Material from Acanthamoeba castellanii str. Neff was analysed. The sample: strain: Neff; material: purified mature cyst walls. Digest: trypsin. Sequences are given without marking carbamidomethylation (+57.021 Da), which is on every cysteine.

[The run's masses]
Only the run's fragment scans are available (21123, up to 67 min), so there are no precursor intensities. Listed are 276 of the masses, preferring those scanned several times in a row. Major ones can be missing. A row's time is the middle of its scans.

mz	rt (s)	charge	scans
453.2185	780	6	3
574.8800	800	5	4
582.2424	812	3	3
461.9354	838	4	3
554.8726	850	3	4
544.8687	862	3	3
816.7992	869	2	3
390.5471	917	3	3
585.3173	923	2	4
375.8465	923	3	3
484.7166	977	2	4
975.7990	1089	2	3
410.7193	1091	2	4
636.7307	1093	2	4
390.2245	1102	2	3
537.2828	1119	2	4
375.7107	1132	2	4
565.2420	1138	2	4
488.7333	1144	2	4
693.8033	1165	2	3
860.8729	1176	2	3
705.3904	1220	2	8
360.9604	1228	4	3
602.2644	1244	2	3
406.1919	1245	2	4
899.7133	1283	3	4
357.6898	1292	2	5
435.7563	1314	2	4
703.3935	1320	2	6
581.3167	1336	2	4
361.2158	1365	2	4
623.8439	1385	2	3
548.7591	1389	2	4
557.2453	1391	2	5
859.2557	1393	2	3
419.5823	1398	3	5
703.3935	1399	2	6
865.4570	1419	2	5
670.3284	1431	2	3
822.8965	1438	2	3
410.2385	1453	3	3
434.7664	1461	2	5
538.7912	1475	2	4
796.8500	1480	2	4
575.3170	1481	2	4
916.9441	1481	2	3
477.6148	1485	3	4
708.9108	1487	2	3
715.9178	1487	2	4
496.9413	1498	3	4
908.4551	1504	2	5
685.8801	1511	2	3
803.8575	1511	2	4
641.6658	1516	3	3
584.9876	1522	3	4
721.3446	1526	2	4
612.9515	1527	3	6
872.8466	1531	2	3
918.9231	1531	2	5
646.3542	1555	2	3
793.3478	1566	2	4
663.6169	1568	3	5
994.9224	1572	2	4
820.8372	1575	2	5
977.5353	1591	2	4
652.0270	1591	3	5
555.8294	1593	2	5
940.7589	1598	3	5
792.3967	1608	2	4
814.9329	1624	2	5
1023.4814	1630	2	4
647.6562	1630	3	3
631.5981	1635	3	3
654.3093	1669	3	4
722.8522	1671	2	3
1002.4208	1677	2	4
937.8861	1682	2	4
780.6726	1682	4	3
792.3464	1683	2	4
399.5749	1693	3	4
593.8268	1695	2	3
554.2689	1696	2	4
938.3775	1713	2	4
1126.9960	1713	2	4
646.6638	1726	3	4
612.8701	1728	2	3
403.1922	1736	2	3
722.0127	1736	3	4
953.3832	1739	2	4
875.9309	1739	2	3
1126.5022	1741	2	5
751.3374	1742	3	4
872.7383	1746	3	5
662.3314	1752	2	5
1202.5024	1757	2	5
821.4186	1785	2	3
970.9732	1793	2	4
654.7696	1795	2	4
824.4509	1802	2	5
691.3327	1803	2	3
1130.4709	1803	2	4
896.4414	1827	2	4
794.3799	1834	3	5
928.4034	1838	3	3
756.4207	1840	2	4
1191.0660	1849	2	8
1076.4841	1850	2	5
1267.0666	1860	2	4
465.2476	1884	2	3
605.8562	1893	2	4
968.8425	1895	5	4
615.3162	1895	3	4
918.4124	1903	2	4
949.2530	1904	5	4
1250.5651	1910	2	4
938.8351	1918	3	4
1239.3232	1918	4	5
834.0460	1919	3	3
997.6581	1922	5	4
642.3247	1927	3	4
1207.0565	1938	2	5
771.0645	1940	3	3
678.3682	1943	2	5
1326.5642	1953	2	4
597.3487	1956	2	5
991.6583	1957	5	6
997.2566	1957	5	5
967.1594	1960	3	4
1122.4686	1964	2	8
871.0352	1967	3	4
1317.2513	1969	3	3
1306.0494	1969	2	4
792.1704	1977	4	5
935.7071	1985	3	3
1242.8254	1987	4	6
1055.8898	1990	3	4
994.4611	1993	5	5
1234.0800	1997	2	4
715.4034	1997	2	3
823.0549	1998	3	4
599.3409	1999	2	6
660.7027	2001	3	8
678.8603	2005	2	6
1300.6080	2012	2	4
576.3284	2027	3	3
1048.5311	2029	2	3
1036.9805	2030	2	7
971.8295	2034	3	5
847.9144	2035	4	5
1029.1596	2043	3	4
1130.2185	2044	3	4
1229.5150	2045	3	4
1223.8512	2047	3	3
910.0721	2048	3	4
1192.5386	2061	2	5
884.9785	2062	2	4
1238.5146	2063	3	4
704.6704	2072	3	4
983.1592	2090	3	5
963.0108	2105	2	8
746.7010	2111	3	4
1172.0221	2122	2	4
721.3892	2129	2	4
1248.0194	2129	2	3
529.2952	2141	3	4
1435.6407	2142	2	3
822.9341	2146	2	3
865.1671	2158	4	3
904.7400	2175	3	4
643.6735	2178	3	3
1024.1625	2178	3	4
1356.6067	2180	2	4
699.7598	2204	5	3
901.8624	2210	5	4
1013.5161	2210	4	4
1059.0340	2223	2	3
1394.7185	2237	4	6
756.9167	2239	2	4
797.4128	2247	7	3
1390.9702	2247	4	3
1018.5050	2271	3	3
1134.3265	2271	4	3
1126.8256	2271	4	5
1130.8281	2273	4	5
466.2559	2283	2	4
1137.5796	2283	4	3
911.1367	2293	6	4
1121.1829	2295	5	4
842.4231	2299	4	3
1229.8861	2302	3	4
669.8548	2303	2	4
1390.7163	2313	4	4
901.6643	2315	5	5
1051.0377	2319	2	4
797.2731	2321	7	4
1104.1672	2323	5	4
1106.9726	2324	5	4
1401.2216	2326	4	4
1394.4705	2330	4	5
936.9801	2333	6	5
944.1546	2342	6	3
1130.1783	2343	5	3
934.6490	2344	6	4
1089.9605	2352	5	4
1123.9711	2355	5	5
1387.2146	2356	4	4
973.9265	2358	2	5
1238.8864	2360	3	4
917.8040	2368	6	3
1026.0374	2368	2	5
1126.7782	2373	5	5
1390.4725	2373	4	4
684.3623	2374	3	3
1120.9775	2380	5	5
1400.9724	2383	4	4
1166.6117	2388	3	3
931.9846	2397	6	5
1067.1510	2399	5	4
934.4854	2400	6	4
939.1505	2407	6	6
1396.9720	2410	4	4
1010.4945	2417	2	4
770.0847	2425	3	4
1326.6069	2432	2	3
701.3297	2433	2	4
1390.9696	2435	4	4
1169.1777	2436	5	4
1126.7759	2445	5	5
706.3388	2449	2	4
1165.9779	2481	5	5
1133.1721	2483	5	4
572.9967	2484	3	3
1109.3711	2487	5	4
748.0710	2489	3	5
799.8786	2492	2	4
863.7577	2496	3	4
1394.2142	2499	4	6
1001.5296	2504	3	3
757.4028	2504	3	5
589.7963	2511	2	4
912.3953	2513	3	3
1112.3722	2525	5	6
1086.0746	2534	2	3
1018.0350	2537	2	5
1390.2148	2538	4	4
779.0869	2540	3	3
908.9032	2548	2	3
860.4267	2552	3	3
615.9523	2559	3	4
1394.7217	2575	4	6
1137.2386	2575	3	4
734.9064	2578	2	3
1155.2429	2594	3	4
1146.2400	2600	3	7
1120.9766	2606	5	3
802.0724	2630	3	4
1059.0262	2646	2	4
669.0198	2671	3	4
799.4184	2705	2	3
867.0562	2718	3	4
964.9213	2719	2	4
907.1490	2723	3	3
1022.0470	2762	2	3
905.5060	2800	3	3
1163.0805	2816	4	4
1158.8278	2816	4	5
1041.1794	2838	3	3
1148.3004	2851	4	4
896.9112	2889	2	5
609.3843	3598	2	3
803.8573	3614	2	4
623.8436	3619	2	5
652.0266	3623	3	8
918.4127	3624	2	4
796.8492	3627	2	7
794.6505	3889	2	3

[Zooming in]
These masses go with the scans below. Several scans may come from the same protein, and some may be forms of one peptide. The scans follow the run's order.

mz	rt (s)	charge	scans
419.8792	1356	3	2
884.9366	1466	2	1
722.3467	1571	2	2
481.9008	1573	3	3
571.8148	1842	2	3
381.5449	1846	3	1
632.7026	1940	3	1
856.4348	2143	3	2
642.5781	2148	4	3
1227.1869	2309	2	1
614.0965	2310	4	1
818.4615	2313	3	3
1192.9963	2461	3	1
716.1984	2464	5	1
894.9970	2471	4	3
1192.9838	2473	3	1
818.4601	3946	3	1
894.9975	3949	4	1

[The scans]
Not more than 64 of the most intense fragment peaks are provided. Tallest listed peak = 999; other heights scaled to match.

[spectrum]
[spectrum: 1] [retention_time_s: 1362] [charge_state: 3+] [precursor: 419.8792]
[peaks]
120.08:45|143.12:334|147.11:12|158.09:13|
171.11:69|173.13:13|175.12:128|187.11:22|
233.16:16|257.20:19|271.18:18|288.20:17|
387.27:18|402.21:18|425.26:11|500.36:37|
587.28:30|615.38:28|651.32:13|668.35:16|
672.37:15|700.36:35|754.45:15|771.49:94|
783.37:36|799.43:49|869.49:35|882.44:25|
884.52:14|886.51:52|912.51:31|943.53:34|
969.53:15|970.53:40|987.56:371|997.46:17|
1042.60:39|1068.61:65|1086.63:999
Best hit: IFDVDQDHLR
Confidence: 0.90
Source protein: Hsp20/alpha crystallin superfamily protein (ACA1_209250, L8GZP5)
Labelled peaks: 175.12 y(1); 288.20 y(2); 425.26 y(3); 668.35 y(5); 783.37 y(6); 882.44 y(7); 997.46 y(8); 158.09 y(1)-17; 271.18 y(2)-17; 651.32 y(5)-17; 233.16 a(2); 120.08 immonium F

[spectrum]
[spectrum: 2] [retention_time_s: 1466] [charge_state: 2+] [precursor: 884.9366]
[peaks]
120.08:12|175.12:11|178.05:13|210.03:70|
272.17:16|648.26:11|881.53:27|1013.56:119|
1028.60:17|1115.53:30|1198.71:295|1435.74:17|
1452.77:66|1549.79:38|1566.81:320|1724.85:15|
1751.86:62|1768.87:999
Best hit: SDNPNIDNATLWRPR
Confidence: 0.90
Source protein: Hsp20/alpha crystallin superfamily protein (ACA1_209250, L8GZP5)
Labelled peaks: 175.12 y(1); 272.17 y(2); 1013.56 y(8); 1452.77 y(12); 1566.81 y(13); 1435.74 y(12)-17; 1549.79 y(13)-17; 1768.87 p

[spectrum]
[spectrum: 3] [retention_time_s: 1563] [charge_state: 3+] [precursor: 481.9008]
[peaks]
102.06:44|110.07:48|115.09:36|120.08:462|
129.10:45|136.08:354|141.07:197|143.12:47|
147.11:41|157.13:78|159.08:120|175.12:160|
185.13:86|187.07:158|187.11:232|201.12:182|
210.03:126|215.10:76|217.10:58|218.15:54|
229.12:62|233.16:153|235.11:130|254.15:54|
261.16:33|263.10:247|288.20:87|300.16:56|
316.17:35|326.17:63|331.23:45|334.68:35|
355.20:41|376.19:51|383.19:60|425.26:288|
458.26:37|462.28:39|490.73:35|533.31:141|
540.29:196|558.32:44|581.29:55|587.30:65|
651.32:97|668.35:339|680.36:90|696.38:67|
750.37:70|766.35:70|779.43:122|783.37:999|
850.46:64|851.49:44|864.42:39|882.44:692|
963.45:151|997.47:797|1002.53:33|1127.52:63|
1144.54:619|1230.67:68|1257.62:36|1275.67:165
Against scan 1, this peptide measures about 186.06 Da heavier. Shared peaks include that scan's y(1), y(2), y(3), y(5), y(6), y(7) and y(8).
Best hit: ADIFDVDQDHLR
Confidence: 0.99
Source protein: Hsp20/alpha crystallin superfamily protein (ACA1_209250, L8GZP5)
Labelled peaks: 175.12 y(1); 288.20 y(2); 425.26 y(3); 540.29 y(4); 668.35 y(5); 334.68 y(5)^2; 783.37 y(6); 882.44 y(7); 997.47 y(8); 1144.54 y(9); 1257.62 y(10); 187.07 b(2); 300.16 b(3); 651.32 y(5)-17; 326.17 y(5)-17^2; 766.35 y(6)-17; 490.73 y(8)-17^2; 1127.52 y(9)-17; 159.08 a(2); 187.11 internal-DV-28; 201.12 internal-DI-28; 215.10 internal-DV; 229.12 internal-DI; 233.16 internal-IF-28; 235.11 internal-FD-28; 261.16 internal-IF; 263.10 internal-FD; 376.19 internal-DIF; 110.07 immonium H; 120.08 immonium F

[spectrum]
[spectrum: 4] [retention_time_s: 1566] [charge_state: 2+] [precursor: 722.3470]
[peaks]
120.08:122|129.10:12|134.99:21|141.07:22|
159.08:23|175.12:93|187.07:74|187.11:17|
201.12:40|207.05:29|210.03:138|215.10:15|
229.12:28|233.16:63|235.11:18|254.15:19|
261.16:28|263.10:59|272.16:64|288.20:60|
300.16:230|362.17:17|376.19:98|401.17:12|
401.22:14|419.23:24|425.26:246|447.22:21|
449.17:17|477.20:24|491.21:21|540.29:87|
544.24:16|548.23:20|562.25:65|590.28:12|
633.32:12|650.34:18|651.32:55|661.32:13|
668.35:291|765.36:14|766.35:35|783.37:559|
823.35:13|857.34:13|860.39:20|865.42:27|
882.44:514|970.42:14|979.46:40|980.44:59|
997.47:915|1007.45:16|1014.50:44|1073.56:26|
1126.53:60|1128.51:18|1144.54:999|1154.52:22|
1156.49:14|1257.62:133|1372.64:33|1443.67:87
Same neutral mass as scan 3, in a different charge state and at about the same time. The peaks in common include that scan's y(3), y(4), y(5), y(6), y(7), y(8), y(9) and y(10).
Best hit: ADIFDVDQDHLR
Confidence: 0.99
Source protein: Hsp20/alpha crystallin superfamily protein (ACA1_209250, L8GZP5)
Labelled peaks: 175.12 y(1); 288.20 y(2); 425.26 y(3); 540.29 y(4); 668.35 y(5); 783.37 y(6); 882.44 y(7); 997.47 y(8); 1144.54 y(9); 1257.62 y(10); 1372.64 y(11); 187.07 b(2); 300.16 b(3); 562.25 b(5); 661.32 b(6); 1156.49 b(10); 650.34 y(5)-18; 651.32 y(5)-17; 765.36 y(6)-18; 766.35 y(6)-17; 865.42 y(7)-17; 979.46 y(8)-18; 980.44 y(8)-17; 1126.53 y(9)-18; 544.24 b(5)-18; 159.08 a(2); 272.16 a(3); 633.32 a(6); 187.11 internal-DV-28; 201.12 internal-DI-28; 215.10 internal-DV; 229.12 internal-DI; 233.16 internal-IF-28; 235.11 internal-FD-28; 261.16 internal-IF; 263.10 internal-FD; 362.17 internal-FDV; 376.19 internal-DIF; 477.20 internal-FDVD; 491.21 internal-DIFD; 120.08 immonium F

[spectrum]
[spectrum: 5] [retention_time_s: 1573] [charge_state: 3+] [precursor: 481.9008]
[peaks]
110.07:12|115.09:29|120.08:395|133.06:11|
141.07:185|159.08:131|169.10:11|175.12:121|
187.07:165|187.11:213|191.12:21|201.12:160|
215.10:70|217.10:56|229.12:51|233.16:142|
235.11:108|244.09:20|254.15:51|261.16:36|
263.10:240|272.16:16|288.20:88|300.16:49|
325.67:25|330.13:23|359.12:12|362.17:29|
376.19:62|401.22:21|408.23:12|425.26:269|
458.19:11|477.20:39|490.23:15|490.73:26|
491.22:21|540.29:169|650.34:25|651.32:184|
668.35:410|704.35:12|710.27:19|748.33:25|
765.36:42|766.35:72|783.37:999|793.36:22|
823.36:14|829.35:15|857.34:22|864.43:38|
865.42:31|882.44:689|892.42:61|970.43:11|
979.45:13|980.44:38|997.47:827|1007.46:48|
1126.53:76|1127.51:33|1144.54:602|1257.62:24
Same precursor as scan 3 and at about the same time. Recurring here: that scan's y(3), y(4), y(5), y(6), y(7), y(8), y(9) and y(10).
Best hit: ADIFDVDQDHLR
Confidence: 0.99
Source protein: Hsp20/alpha crystallin superfamily protein (ACA1_209250, L8GZP5)
Labelled peaks: 175.12 y(1); 288.20 y(2); 425.26 y(3); 540.29 y(4); 668.35 y(5); 783.37 y(6); 882.44 y(7); 997.47 y(8); 1144.54 y(9); 1257.62 y(10); 187.07 b(2); 300.16 b(3); 408.23 y(3)-17; 650.34 y(5)-18; 651.32 y(5)-17; 325.67 y(5)-18^2; 765.36 y(6)-18; 766.35 y(6)-17; 864.43 y(7)-18; 865.42 y(7)-17; 979.45 y(8)-18; 980.44 y(8)-17; 490.23 y(8)-18^2; 490.73 y(8)-17^2; 1126.53 y(9)-18; 1127.51 y(9)-17; 159.08 a(2); 272.16 a(3); 187.11 internal-DV-28; 201.12 internal-DI-28; 215.10 internal-DV; 229.12 internal-DI; 233.16 internal-IF-28; 235.11 internal-FD-28; 244.09 internal-DQ; 261.16 internal-IF; 263.10 internal-FD; 330.13 internal-DVD; 359.12 internal-DQD; 362.17 internal-FDV; 376.19 internal-DIF; 458.19 internal-DVDQ; 477.20 internal-FDVD; 110.07 immonium H; 120.08 immonium F

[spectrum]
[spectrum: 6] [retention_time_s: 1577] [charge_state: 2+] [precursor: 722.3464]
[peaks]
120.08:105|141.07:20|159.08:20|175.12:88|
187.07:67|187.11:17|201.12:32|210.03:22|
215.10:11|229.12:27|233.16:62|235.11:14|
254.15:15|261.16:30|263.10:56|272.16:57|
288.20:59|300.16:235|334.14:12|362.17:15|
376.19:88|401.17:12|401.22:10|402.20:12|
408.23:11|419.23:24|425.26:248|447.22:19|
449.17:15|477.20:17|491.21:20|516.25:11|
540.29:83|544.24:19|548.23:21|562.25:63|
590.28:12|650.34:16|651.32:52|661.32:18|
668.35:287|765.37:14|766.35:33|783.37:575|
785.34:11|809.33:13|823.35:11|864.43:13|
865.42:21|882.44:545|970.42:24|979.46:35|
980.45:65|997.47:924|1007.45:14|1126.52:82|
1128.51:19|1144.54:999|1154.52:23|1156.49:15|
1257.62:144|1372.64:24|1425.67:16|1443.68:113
Same precursor as scan 4 and at about the same time. Shared peaks include scan 4's y(4), y(5), y(6), y(7), y(8), y(9), y(10) and y(11).
Best hit: ADIFDVDQDHLR
Confidence: 0.99
Source protein: Hsp20/alpha crystallin superfamily protein (ACA1_209250, L8GZP5)
Labelled peaks: 175.12 y(1); 288.20 y(2); 425.26 y(3); 540.29 y(4); 668.35 y(5); 783.37 y(6); 882.44 y(7); 997.47 y(8); 1144.54 y(9); 1257.62 y(10); 1372.64 y(11); 187.07 b(2); 300.16 b(3); 562.25 b(5); 661.32 b(6); 1156.49 b(10); 408.23 y(3)-17; 650.34 y(5)-18; 651.32 y(5)-17; 765.37 y(6)-18; 766.35 y(6)-17; 864.43 y(7)-18; 865.42 y(7)-17; 979.46 y(8)-18; 980.45 y(8)-17; 1126.52 y(9)-18; 544.24 b(5)-18; 159.08 a(2); 272.16 a(3); 1443.68 p; 187.11 internal-DV-28; 201.12 internal-DI-28; 215.10 internal-DV; 229.12 internal-DI; 233.16 internal-IF-28; 235.11 internal-FD-28; 261.16 internal-IF; 263.10 internal-FD; 362.17 internal-FDV; 376.19 internal-DIF; 477.20 internal-FDVD; 491.21 internal-DIFD; 120.08 immonium F

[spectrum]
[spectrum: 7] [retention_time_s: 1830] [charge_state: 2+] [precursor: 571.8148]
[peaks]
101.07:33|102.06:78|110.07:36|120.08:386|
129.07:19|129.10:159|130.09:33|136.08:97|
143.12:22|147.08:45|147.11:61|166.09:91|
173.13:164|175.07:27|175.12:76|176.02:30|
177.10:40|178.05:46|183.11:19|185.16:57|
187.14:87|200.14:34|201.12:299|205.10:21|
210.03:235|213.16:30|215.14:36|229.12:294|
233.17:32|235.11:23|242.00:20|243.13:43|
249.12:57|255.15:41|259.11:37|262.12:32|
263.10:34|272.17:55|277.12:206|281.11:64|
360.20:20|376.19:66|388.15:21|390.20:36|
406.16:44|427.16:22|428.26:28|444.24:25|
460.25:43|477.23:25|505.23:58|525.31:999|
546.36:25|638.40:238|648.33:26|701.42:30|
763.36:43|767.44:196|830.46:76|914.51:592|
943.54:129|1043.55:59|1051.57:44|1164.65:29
Best hit: VEFELPGVPR
Confidence: 0.50
Other possibilities: VEFEIPGVPR (confidence 0.50)
The I/L forms fit the peaks equally well.
Source protein: Hsp20/alpha crystallin superfamily protein (ACA1_209250, L8GZP5)
Labelled peaks, assuming the first: 175.12 y(1); 272.17 y(2); 428.26 y(4); 525.31 y(5); 638.40 y(6); 767.44 y(7); 914.51 y(8); 1043.55 y(9); 229.12 b(2); 376.19 b(3); 505.23 b(4); 255.15 y(2)-17; 201.12 a(2); 477.23 a(4); 215.14 internal-EL-28; 243.13 internal-EL; 249.12 internal-EF-28; 259.11 internal-EF-18; 277.12 internal-EF; 388.15 internal-EFE-18; 390.20 internal-FEL; 406.16 internal-EFE; 102.06 immonium E; 120.08 immonium F

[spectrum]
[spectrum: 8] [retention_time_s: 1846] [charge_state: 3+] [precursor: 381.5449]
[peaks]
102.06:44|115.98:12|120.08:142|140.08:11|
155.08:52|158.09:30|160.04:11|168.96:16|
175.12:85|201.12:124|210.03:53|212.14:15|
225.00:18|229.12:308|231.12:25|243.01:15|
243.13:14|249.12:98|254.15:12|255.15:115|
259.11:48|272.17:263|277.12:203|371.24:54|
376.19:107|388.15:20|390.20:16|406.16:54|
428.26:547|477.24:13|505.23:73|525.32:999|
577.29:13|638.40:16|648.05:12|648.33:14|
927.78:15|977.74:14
Best hit: VEFELPGVPR
Confidence: 0.50
Other possibilities: VEFEIPGVPR (confidence 0.50)
The I/L forms fit the peaks equally well.
Source protein: Hsp20/alpha crystallin superfamily protein (ACA1_209250, L8GZP5)
Labelled peaks, assuming the first: 175.12 y(1); 272.17 y(2); 371.24 y(3); 428.26 y(4); 525.32 y(5); 638.40 y(6); 229.12 b(2); 376.19 b(3); 505.23 b(4); 158.09 y(1)-17; 255.15 y(2)-17; 201.12 a(2); 477.24 a(4); 155.08 internal-PG; 243.13 internal-EL; 249.12 internal-EF-28; 259.11 internal-EF-18; 277.12 internal-EF; 388.15 internal-EFE-18; 390.20 internal-FEL; 406.16 internal-EFE; 102.06 immonium E; 120.08 immonium F

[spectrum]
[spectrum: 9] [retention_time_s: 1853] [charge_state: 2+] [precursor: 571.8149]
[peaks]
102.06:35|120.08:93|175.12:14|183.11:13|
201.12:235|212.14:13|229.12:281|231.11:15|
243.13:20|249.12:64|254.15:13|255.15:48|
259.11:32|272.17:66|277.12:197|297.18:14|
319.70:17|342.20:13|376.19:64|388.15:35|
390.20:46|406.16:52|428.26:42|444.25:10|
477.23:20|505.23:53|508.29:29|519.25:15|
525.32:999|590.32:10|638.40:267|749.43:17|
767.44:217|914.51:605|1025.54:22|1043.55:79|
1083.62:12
Best hit: VEFELPGVPR
Confidence: 0.50
Other possibilities: VEFEIPGVPR (confidence 0.50)
The I/L forms fit the peaks equally well.
Source protein: Hsp20/alpha crystallin superfamily protein (ACA1_209250, L8GZP5)
Labelled peaks, assuming the first: 175.12 y(1); 272.17 y(2); 428.26 y(4); 525.32 y(5); 638.40 y(6); 319.70 y(6)^2; 767.44 y(7); 914.51 y(8); 1043.55 y(9); 229.12 b(2); 376.19 b(3); 505.23 b(4); 255.15 y(2)-17; 508.29 y(5)-17; 749.43 y(7)-18; 1025.54 y(9)-18; 201.12 a(2); 477.23 a(4); 243.13 internal-EL; 249.12 internal-EF-28; 254.15 internal-PGV; 259.11 internal-EF-18; 277.12 internal-EF; 388.15 internal-EFE-18; 390.20 internal-FEL; 406.16 internal-EFE; 519.25 internal-EFEL; 102.06 immonium E; 120.08 immonium F

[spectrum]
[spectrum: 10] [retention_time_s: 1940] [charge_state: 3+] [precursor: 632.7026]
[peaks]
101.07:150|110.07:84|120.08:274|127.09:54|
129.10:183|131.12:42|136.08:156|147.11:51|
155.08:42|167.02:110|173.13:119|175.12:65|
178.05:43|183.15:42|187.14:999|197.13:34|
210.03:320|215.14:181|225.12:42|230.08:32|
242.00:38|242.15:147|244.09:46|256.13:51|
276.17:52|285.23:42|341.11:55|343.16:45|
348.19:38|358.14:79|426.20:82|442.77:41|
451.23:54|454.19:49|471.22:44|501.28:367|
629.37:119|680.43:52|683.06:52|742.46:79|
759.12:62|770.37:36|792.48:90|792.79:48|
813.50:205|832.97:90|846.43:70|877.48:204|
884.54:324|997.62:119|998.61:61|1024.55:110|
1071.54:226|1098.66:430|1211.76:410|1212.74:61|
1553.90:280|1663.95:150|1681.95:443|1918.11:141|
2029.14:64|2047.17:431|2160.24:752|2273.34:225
Best hit: TIQDNILTLAALKPQTR
Confidence: 0.99
Source protein: Hsp20/alpha crystallin superfamily protein (ACA1_209250, L8GZP5)
Labelled peaks: 175.12 y(1); 276.17 y(2); 501.28 y(4); 629.37 y(5); 742.46 y(6); 813.50 y(7); 884.54 y(8); 442.77 y(8)^2; 997.62 y(9); 1098.66 y(10); 1211.76 y(11); 1553.90 y(14); 1681.95 y(15); 215.14 b(2); 1663.95 y(15)-18; 832.97 y(15)-17^2; 197.13 b(2)-18; 187.14 a(2); 230.08 internal-DN; 242.15 internal-IQ; 244.09 internal-QD; 343.16 internal-DNI; 358.14 internal-QDN; 471.22 internal-IQDN; 101.07 immonium Q

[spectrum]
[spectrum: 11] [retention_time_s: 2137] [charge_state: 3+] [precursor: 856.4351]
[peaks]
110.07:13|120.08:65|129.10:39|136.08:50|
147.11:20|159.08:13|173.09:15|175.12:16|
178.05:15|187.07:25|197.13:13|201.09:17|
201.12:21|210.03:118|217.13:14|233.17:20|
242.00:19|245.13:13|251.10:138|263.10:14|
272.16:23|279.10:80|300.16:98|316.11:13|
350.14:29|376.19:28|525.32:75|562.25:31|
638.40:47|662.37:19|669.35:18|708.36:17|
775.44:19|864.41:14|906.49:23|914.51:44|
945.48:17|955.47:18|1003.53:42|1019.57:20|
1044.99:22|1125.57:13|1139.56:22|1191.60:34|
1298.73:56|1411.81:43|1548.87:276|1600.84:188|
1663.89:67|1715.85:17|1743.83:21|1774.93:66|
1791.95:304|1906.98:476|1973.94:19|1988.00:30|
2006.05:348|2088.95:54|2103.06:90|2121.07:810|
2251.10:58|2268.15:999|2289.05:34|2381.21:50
Relative to scan 3, the neutral mass is about 1123.60 Da heavier. The peaks in common include that scan's b(2), b(3) and y(1). Moved by the same mass: that scan's y(2) to 1411.81 (y(12) here), y(3) to 1548.87 (y(13) here), y(4) to 1663.89 (y(14) here), y(5) to 1791.95 (y(15) here), y(6) to 1906.98 (y(16) here).
Best hit: ADIFDVDQDHLRVEFELPGVPR
Confidence: 0.99
Source protein: Hsp20/alpha crystallin superfamily protein (ACA1_209250, L8GZP5)
Labelled peaks: 175.12 y(1); 525.32 y(5); 638.40 y(6); 914.51 y(8); 1298.73 y(11); 1411.81 y(12); 1548.87 y(13); 1663.89 y(14); 1791.95 y(15); 1906.98 y(16); 2006.05 y(17); 1003.53 y(17)^2; 2121.07 y(18); 2268.15 y(19); 2381.21 y(20); 187.07 b(2); 300.16 b(3); 562.25 b(5); 1774.93 y(15)-17; 945.48 y(16)-17^2; 2103.06 y(18)-18; 2251.10 y(19)-17; 1125.57 y(19)-18^2; 1139.56 b(20)-18^2; 159.08 a(2); 272.16 a(3); 197.13 internal-VP; 263.10 internal-FD; 376.19 internal-DIF; 110.07 immonium H; 120.08 immonium F

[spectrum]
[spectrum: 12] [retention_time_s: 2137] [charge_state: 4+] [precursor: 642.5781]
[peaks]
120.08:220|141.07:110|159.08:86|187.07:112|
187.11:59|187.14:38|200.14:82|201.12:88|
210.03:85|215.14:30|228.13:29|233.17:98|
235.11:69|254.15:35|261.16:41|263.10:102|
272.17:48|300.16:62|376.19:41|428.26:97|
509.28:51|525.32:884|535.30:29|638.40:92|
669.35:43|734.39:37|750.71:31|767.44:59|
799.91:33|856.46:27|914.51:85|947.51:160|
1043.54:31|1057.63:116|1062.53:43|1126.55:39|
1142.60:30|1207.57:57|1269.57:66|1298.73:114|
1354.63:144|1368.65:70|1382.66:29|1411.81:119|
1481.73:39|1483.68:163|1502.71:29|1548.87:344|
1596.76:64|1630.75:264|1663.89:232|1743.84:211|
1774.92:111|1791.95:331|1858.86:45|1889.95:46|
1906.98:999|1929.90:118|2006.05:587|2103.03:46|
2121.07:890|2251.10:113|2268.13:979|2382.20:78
The same neutral mass as scan 11, in a different charge state and at about the same time. Shared peaks include scan 11's y(12), y(13), y(14), y(15), y(16), y(17), y(18) and y(19).
Best hit: ADIFDVDQDHLRVEFELPGVPR
Confidence: 0.99
Source protein: Hsp20/alpha crystallin superfamily protein (ACA1_209250, L8GZP5)
Labelled peaks: 272.17 y(2); 428.26 y(4); 525.32 y(5); 638.40 y(6); 767.44 y(7); 914.51 y(8); 1298.73 y(11); 1411.81 y(12); 1548.87 y(13); 1663.89 y(14); 1791.95 y(15); 1906.98 y(16); 2006.05 y(17); 669.35 y(17)^3; 2121.07 y(18); 2268.13 y(19); 187.07 b(2); 300.16 b(3); 1269.57 b(11); 1929.90 b(16); 1774.92 y(15)-17; 1889.95 y(16)-17; 159.08 a(2); 233.17 internal-IF-28; 235.11 internal-FD-28; 254.15 internal-PGV; 261.16 internal-IF; 263.10 internal-FD; 376.19 internal-DIF; 120.08 immonium F

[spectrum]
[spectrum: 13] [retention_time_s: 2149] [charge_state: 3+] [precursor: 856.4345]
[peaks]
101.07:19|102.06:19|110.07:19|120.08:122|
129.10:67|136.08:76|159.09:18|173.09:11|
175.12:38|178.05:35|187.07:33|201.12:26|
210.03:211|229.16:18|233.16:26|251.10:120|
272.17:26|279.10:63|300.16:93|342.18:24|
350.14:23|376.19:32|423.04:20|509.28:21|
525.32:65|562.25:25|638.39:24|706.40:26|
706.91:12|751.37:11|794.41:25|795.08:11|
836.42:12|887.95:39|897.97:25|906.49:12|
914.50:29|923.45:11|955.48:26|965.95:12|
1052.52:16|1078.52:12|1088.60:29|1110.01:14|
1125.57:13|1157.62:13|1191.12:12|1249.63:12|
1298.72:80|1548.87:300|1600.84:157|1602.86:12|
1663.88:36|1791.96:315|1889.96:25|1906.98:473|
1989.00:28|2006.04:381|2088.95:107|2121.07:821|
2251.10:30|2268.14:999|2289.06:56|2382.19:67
The same neutral mass as scan 12, in a different charge state and at about the same time. Recurring here: that scan's y(11), y(13), y(14), y(15), y(16), y(17), y(18) and y(19).
Best hit: ADIFDVDQDHLRVEFELPGVPR
Confidence: 0.99
Source protein: Hsp20/alpha crystallin superfamily protein (ACA1_209250, L8GZP5)
Labelled peaks: 175.12 y(1); 525.32 y(5); 638.39 y(6); 1298.72 y(11); 706.40 y(12)^2; 1548.87 y(13); 1663.88 y(14); 1791.96 y(15); 1906.98 y(16); 2006.04 y(17); 2121.07 y(18); 2268.14 y(19); 1191.12 y(20)^2; 187.07 b(2); 300.16 b(3); 562.25 b(5); 1889.96 y(16)-17; 1989.00 y(17)-17; 1052.52 y(18)-17^2; 2251.10 y(19)-17; 1125.57 y(19)-18^2; 376.19 internal-DIF; 101.07 immonium Q; 102.06 immonium E; 110.07 immonium H; 120.08 immonium F

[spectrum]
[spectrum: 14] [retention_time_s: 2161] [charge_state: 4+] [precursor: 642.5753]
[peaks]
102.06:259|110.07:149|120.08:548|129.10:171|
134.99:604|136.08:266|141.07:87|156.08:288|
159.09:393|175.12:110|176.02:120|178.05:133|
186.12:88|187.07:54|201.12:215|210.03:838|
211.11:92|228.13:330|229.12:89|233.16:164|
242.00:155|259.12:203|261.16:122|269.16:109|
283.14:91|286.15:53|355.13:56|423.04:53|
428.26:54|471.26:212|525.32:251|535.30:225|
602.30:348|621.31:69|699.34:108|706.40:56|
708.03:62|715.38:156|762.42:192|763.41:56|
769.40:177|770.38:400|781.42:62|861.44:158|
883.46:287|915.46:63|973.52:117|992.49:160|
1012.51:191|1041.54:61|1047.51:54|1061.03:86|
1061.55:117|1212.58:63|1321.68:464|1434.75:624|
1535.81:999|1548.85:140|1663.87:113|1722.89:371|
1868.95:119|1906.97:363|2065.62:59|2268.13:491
Same neutral mass as scan 13, at another charge and at about the same time. Recurring here: scan 13's b(2), y(1), y(5), y(12)^2, y(13), y(14), y(16) and y(19).
Best hit: ADIFDVDQDHLRVEFELPGVPR
Confidence: 0.99
Source protein: Hsp20/alpha crystallin superfamily protein (ACA1_209250, L8GZP5)
Labelled peaks: 175.12 y(1); 186.12 y(3)^2; 428.26 y(4); 525.32 y(5); 706.40 y(12)^2; 1548.85 y(13); 1663.87 y(14); 1906.97 y(16); 1061.03 y(18)^2; 2268.13 y(19); 187.07 b(2); 102.06 immonium E; 110.07 immonium H; 120.08 immonium F

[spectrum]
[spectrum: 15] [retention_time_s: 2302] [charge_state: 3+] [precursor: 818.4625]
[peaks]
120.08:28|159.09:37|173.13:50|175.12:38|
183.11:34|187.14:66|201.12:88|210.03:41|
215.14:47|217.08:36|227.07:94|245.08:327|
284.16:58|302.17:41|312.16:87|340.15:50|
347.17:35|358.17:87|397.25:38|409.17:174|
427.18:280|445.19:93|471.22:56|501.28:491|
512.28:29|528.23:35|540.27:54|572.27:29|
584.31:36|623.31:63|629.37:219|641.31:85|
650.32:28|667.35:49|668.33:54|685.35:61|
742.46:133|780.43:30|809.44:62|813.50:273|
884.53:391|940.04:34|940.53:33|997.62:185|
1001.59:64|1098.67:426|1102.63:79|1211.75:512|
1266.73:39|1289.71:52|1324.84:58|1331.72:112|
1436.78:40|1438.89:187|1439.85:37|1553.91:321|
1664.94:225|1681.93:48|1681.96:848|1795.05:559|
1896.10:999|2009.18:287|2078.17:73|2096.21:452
Against scan 10, the neutral mass is about 557.28 Da heavier. The peaks in common include that scan's y(6), y(7), y(8), y(9), y(10), y(11), y(14) and y(15).
Best hit: EDISLTIQDNILTLAALKPQTR
Confidence: 0.99
Source protein: Hsp20/alpha crystallin superfamily protein (ACA1_209250, L8GZP5)
Labelled peaks: 175.12 y(1); 501.28 y(4); 629.37 y(5); 742.46 y(6); 813.50 y(7); 884.53 y(8); 997.62 y(9); 1098.67 y(10); 1211.75 y(11); 1324.84 y(12); 1553.91 y(14); 1681.96 y(15); 1795.05 y(16); 1896.10 y(17); 2009.18 y(18); 2096.21 y(19); 245.08 b(2); 445.19 b(4); 1664.94 y(15)-17; 940.04 y(17)-17^2; 227.07 b(2)-18; 340.15 b(3)-18; 427.18 b(4)-18; 540.27 b(5)-18; 641.31 b(6)-18; 217.08 a(2); 173.13 internal-IS-28; 183.11 internal-IS-18; 187.14 internal-LT-28; 201.12 internal-IS; 215.14 internal-LT; 284.16 internal-SLT-18; 302.17 internal-SLT; 471.22 internal-IQDN

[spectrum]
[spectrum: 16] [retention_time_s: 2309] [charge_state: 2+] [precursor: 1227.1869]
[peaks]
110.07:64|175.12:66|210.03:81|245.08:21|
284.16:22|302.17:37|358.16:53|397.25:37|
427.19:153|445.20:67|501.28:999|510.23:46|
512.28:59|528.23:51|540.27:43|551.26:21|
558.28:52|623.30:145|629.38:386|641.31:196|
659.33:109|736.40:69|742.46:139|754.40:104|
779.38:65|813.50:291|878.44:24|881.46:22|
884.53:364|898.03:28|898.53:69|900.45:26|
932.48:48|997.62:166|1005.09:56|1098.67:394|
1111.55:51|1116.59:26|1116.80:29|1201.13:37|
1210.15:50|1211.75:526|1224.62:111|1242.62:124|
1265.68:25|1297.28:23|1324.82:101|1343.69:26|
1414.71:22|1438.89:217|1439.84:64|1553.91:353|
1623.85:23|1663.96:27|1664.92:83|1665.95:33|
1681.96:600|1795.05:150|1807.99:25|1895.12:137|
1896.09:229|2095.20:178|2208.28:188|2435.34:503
The same neutral mass as scan 15, at another charge and at about the same time. The peaks in common include that scan's y(9), y(10), y(11), y(12), y(14), y(15), y(16) and y(17).
Best hit: EDISLTIQDNILTLAALKPQTR
Confidence: 0.99
Source protein: Hsp20/alpha crystallin superfamily protein (ACA1_209250, L8GZP5)
Labelled peaks: 175.12 y(1); 501.28 y(4); 629.38 y(5); 742.46 y(6); 813.50 y(7); 884.53 y(8); 997.62 y(9); 1098.67 y(10); 1211.75 y(11); 1324.82 y(12); 1438.89 y(13); 1553.91 y(14); 1681.96 y(15); 1795.05 y(16); 898.03 y(16)^2; 1896.09 y(17); 1005.09 y(18)^2; 245.08 b(2); 358.16 b(3); 445.20 b(4); 558.28 b(5); 659.33 b(6); 1242.62 b(11); 1663.96 y(15)-18; 1664.92 y(15)-17; 427.19 b(4)-18; 540.27 b(5)-18; 641.31 b(6)-18; 754.40 b(7)-18; 1224.62 b(11)-18; 1623.85 b(15)-17; 1807.99 b(17)-17; 284.16 internal-SLT-18; 302.17 internal-SLT

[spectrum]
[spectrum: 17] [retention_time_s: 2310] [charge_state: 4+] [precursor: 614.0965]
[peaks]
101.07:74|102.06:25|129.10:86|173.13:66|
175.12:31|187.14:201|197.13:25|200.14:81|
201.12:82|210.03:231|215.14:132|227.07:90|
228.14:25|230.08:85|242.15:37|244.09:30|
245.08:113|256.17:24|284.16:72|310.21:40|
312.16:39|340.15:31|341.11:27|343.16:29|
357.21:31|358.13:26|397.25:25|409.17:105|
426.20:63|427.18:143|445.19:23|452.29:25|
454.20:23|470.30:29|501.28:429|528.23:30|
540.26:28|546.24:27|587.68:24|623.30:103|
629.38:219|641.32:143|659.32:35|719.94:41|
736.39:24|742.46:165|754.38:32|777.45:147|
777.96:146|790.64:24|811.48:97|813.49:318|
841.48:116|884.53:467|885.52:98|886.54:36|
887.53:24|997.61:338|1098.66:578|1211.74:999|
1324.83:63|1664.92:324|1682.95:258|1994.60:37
The same neutral mass as scan 16, at another charge and at about the same time. The peaks in common include scan 16's y(5), y(6), y(7), y(8), y(9), y(10), y(11) and y(12).
Best hit: EDISLTIQDNILTLAALKPQTR
Confidence: 0.99
Source protein: Hsp20/alpha crystallin superfamily protein (ACA1_209250, L8GZP5)
Labelled peaks: 175.12 y(1); 501.28 y(4); 629.38 y(5); 742.46 y(6); 813.49 y(7); 884.53 y(8); 997.61 y(9); 1098.66 y(10); 1211.74 y(11); 1324.83 y(12); 719.94 y(13)^2; 777.45 y(14)^2; 841.48 y(15)^2; 245.08 b(2); 445.19 b(4); 659.32 b(6); 1664.92 y(15)-17; 227.07 b(2)-18; 340.15 b(3)-18; 427.18 b(4)-18; 540.26 b(5)-18; 641.32 b(6)-18; 102.06 a(1); 173.13 internal-IS-28; 187.14 internal-LT-28; 197.13 internal-LT-18; 200.14 internal-NI-28; 201.12 internal-IS; 215.14 internal-LT; 228.14 internal-NI; 230.08 internal-DN; 242.15 internal-IQ; 244.09 internal-QD; 256.17 internal-LAA; 343.16 internal-DNI; 357.21 internal-TLAA; 358.13 internal-QDN; 101.07 immonium Q

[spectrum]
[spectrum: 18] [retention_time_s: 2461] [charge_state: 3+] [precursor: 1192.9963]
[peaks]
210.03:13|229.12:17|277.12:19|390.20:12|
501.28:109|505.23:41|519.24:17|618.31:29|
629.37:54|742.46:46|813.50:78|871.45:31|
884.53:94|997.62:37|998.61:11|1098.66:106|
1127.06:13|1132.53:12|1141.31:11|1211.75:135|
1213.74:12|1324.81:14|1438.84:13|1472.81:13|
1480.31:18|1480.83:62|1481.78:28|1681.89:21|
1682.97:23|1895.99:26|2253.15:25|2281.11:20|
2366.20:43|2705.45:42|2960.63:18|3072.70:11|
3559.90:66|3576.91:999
Against scan 15, the neutral mass is about 1123.60 Da heavier. Recurring here: that scan's y(4), y(5), y(6), y(7), y(8), y(9), y(10) and y(11).
Best hit: VEFELPGVPREDISLTIQDNILTLAALKPQTR
Confidence: 0.99
Source protein: Hsp20/alpha crystallin superfamily protein (ACA1_209250, L8GZP5)
Labelled peaks: 501.28 y(4); 629.37 y(5); 742.46 y(6); 813.50 y(7); 884.53 y(8); 997.62 y(9); 1098.66 y(10); 1211.75 y(11); 1480.31 y(27)^2; 3072.70 y(28); 229.12 b(2); 505.23 b(4); 618.31 b(5); 871.45 b(8); 1481.78 b(13); 1681.89 b(15); 1895.99 b(17); 2253.15 b(20); 1127.06 b(20)^2; 2366.20 b(21); 277.12 internal-EF; 390.20 internal-FEL; 519.24 internal-EFEL

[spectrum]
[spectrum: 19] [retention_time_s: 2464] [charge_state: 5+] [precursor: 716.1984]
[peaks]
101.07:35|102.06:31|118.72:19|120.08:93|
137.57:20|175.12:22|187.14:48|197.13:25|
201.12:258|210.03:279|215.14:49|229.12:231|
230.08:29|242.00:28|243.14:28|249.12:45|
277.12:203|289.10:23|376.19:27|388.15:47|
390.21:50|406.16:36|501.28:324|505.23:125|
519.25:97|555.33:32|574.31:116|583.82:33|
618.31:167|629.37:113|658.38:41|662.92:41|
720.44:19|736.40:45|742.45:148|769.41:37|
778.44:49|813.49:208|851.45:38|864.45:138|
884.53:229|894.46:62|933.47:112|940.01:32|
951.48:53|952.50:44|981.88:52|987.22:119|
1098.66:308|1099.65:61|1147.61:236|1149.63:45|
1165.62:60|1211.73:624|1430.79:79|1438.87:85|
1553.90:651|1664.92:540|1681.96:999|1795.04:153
Same neutral mass as scan 18, at another charge and at about the same time. The peaks in common include that scan's b(4), b(5), y(4), y(5), y(6), y(7), y(8) and y(10).
Best hit: VEFELPGVPREDISLTIQDNILTLAALKPQTR
Confidence: 0.99
Source protein: Hsp20/alpha crystallin superfamily protein (ACA1_209250, L8GZP5)
Labelled peaks: 175.12 y(1); 501.28 y(4); 629.37 y(5); 742.45 y(6); 813.49 y(7); 884.53 y(8); 1098.66 y(10); 662.92 y(12)^2; 1438.87 y(13); 1553.90 y(14); 1681.96 y(15); 1795.04 y(16); 987.22 y(27)^3; 229.12 b(2); 376.19 b(3); 505.23 b(4); 618.31 b(5); 1664.92 y(15)-17; 201.12 a(2); 187.14 internal-LT-28; 197.13 internal-VP; 215.14 internal-LT; 230.08 internal-DN; 243.14 internal-EL; 249.12 internal-EF-28; 277.12 internal-EF; 388.15 internal-EFE-18; 406.16 internal-EFE; 519.25 internal-EFEL; 101.07 immonium Q; 102.06 immonium E; 120.08 immonium F

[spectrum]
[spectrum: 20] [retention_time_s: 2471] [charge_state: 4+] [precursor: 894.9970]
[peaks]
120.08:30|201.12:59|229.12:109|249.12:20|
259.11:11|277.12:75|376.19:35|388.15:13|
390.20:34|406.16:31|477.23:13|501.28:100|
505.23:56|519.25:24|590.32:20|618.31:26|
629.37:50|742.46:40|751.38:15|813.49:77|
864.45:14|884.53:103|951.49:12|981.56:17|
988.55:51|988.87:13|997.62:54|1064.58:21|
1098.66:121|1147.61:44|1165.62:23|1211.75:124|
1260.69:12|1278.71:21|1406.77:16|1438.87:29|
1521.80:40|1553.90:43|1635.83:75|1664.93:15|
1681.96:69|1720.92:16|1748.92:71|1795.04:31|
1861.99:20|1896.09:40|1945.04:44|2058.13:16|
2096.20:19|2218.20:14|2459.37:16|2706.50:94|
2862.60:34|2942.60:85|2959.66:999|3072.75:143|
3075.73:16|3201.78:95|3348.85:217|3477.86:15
Same neutral mass as scan 19, at another charge and at about the same time. Recurring here: scan 19's y(6), y(7), y(8), y(10), y(13), y(14), y(15) and y(16).
Best hit: VEFELPGVPREDISLTIQDNILTLAALKPQTR
Confidence: 0.99
Source protein: Hsp20/alpha crystallin superfamily protein (ACA1_209250, L8GZP5)
Labelled peaks: 501.28 y(4); 629.37 y(5); 742.46 y(6); 813.49 y(7); 884.53 y(8); 997.62 y(9); 1098.66 y(10); 1211.75 y(11); 1438.87 y(13); 1553.90 y(14); 1681.96 y(15); 1795.04 y(16); 1896.09 y(17); 2096.20 y(19); 2706.50 y(24); 2862.60 y(26); 2959.66 y(27); 3072.75 y(28); 3201.78 y(29); 3348.85 y(30); 229.12 b(2); 376.19 b(3); 505.23 b(4); 618.31 b(5); 1664.93 y(15)-17; 2942.60 y(27)-17; 201.12 a(2); 477.23 a(4); 590.32 a(5); 249.12 internal-EF-28; 259.11 internal-EF-18; 277.12 internal-EF; 388.15 internal-EFE-18; 390.20 internal-FEL; 406.16 internal-EFE; 519.25 internal-EFEL; 120.08 immonium F

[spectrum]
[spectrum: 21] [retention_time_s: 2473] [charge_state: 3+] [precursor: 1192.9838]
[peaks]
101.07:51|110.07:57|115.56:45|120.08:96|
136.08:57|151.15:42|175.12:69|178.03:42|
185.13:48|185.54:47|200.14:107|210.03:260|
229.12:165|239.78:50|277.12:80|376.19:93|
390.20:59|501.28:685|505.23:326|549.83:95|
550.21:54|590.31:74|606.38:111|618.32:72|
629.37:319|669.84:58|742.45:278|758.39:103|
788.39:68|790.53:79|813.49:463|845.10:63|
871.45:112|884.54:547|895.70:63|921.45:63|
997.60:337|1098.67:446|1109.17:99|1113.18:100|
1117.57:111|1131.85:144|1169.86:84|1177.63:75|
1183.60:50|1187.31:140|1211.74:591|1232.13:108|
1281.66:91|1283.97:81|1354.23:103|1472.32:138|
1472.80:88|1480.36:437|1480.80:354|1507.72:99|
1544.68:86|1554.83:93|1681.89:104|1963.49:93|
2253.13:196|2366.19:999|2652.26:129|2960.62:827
Same neutral mass as scan 19, at another charge and at about the same time. Recurring here: scan 19's b(5), y(1), y(4), y(5), y(6), y(7), y(8) and y(10).
Best hit: VEFELPGVPREDISLTIQDNILTLAALKPQTR
Confidence: 0.90
Source protein: Hsp20/alpha crystallin superfamily protein (ACA1_209250, L8GZP5)
Labelled peaks: 175.12 y(1); 501.28 y(4); 629.37 y(5); 742.45 y(6); 813.49 y(7); 884.54 y(8); 997.60 y(9); 1098.67 y(10); 549.83 y(10)^2; 1211.74 y(11); 606.38 y(11)^2; 1480.36 y(27)^2; 229.12 b(2); 376.19 b(3); 505.23 b(4); 618.32 b(5); 871.45 b(8); 1681.89 b(15); 2253.13 b(20); 2366.19 b(21); 1183.60 b(21)^2; 1281.66 b(23)-18^2; 590.31 a(5); 1187.31 p-17^3; 185.13 internal-LA; 277.12 internal-EF; 390.20 internal-FEL; 101.07 immonium Q; 120.08 immonium F

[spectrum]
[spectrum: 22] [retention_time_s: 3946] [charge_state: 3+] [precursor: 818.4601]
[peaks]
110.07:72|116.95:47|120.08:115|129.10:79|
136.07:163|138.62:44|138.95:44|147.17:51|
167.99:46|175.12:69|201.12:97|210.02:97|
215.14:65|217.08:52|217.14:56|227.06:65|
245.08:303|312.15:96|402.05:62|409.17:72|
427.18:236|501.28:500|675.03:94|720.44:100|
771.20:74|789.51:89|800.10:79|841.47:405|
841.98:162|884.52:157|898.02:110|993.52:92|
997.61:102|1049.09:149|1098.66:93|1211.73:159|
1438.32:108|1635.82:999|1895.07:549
The same neutral mass as scan 16, at another charge, but 27 min later. Recurring here: scan 16's b(2), y(1), y(4), y(8), y(9), y(10), y(11) and y(16)^2.
Best hit: EDISLTIQDNILTLAALKPQTR
Confidence: 0.90
Source protein: Hsp20/alpha crystallin superfamily protein (ACA1_209250, L8GZP5)
Labelled peaks: 175.12 y(1); 501.28 y(4); 884.52 y(8); 997.61 y(9); 1098.66 y(10); 1211.73 y(11); 841.47 y(15)^2; 898.02 y(16)^2; 245.08 b(2); 227.06 b(2)-18; 427.18 b(4)-18; 217.08 a(2)

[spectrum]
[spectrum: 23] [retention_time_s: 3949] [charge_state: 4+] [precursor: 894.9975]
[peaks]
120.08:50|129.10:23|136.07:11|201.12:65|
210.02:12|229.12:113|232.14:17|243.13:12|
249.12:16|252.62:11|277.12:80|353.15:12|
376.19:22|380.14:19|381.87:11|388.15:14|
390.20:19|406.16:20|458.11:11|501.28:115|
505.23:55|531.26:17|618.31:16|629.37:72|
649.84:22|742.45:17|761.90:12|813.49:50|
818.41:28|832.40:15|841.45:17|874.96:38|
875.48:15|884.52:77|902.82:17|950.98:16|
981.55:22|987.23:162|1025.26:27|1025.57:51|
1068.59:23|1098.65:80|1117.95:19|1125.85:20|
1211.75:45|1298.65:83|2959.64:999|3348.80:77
Same precursor as scan 20, but 25 min later. Shared peaks include scan 20's y(5), y(6), y(7), y(8), y(10), y(11), y(27) and y(30).
Best hit: VEFELPGVPREDISLTIQDNILTLAALKPQTR
Confidence: 0.90
Source protein: Hsp20/alpha crystallin superfamily protein (ACA1_209250, L8GZP5)
Labelled peaks: 501.28 y(4); 629.37 y(5); 742.45 y(6); 813.49 y(7); 884.52 y(8); 1098.65 y(10); 1211.75 y(11); 2959.64 y(27); 987.23 y(27)^3; 3348.80 y(30); 229.12 b(2); 376.19 b(3); 505.23 b(4); 618.31 b(5); 841.45 b(15)^2; 201.12 a(2); 243.13 internal-EL; 249.12 internal-EF-28; 277.12 internal-EF; 388.15 internal-EFE-18; 390.20 internal-FEL; 406.16 internal-EFE; 120.08 immonium F

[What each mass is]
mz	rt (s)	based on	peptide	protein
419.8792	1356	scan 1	IFDVDQDHLR	Hsp20/alpha crystallin superfamily protein (L8GZP5)
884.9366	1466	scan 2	SDNPNIDNATLWRPR	Hsp20/alpha crystallin superfamily protein (L8GZP5)
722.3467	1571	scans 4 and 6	ADIFDVDQDHLR	Hsp20/alpha crystallin superfamily protein (L8GZP5)
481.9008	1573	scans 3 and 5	ADIFDVDQDHLR	Hsp20/alpha crystallin superfamily protein (L8GZP5)
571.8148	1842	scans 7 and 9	VEFELPGVPR (I or L uncertain)	Hsp20/alpha crystallin superfamily protein (L8GZP5)
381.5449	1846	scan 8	VEFELPGVPR (I or L uncertain)	Hsp20/alpha crystallin superfamily protein (L8GZP5)
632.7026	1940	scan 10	TIQDNILTLAALKPQTR	Hsp20/alpha crystallin superfamily protein (L8GZP5)
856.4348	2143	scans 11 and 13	ADIFDVDQDHLRVEFELPGVPR	Hsp20/alpha crystallin superfamily protein (L8GZP5)
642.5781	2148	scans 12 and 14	ADIFDVDQDHLRVEFELPGVPR	Hsp20/alpha crystallin superfamily protein (L8GZP5)
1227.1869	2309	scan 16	EDISLTIQDNILTLAALKPQTR	Hsp20/alpha crystallin superfamily protein (L8GZP5)
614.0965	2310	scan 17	EDISLTIQDNILTLAALKPQTR	Hsp20/alpha crystallin superfamily protein (L8GZP5)
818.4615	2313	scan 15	EDISLTIQDNILTLAALKPQTR	Hsp20/alpha crystallin superfamily protein (L8GZP5)
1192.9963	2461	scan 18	VEFELPGVPREDISLTIQDNILTLAALKPQTR	Hsp20/alpha crystallin superfamily protein (L8GZP5)
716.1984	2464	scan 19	VEFELPGVPREDISLTIQDNILTLAALKPQTR	Hsp20/alpha crystallin superfamily protein (L8GZP5)
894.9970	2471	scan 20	VEFELPGVPREDISLTIQDNILTLAALKPQTR	Hsp20/alpha crystallin superfamily protein (L8GZP5)
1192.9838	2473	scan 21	VEFELPGVPREDISLTIQDNILTLAALKPQTR	Hsp20/alpha crystallin superfamily protein (L8GZP5)
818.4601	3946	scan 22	EDISLTIQDNILTLAALKPQTR	Hsp20/alpha crystallin superfamily protein (L8GZP5)
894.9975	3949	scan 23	VEFELPGVPREDISLTIQDNILTLAALKPQTR	Hsp20/alpha crystallin superfamily protein (L8GZP5)

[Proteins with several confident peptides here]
- Scans 1, 2, 3, 4, 5, 6, 7, 8, 9, 10, 11, 12, 13, 14, 15, 16, 17, 18, 19, 20, 21, 22 and 23: 8 peptides of Hsp20/alpha crystallin superfamily protein (ACA1_209250, L8GZP5). These scans cover residues 258-316 of its 414 residues.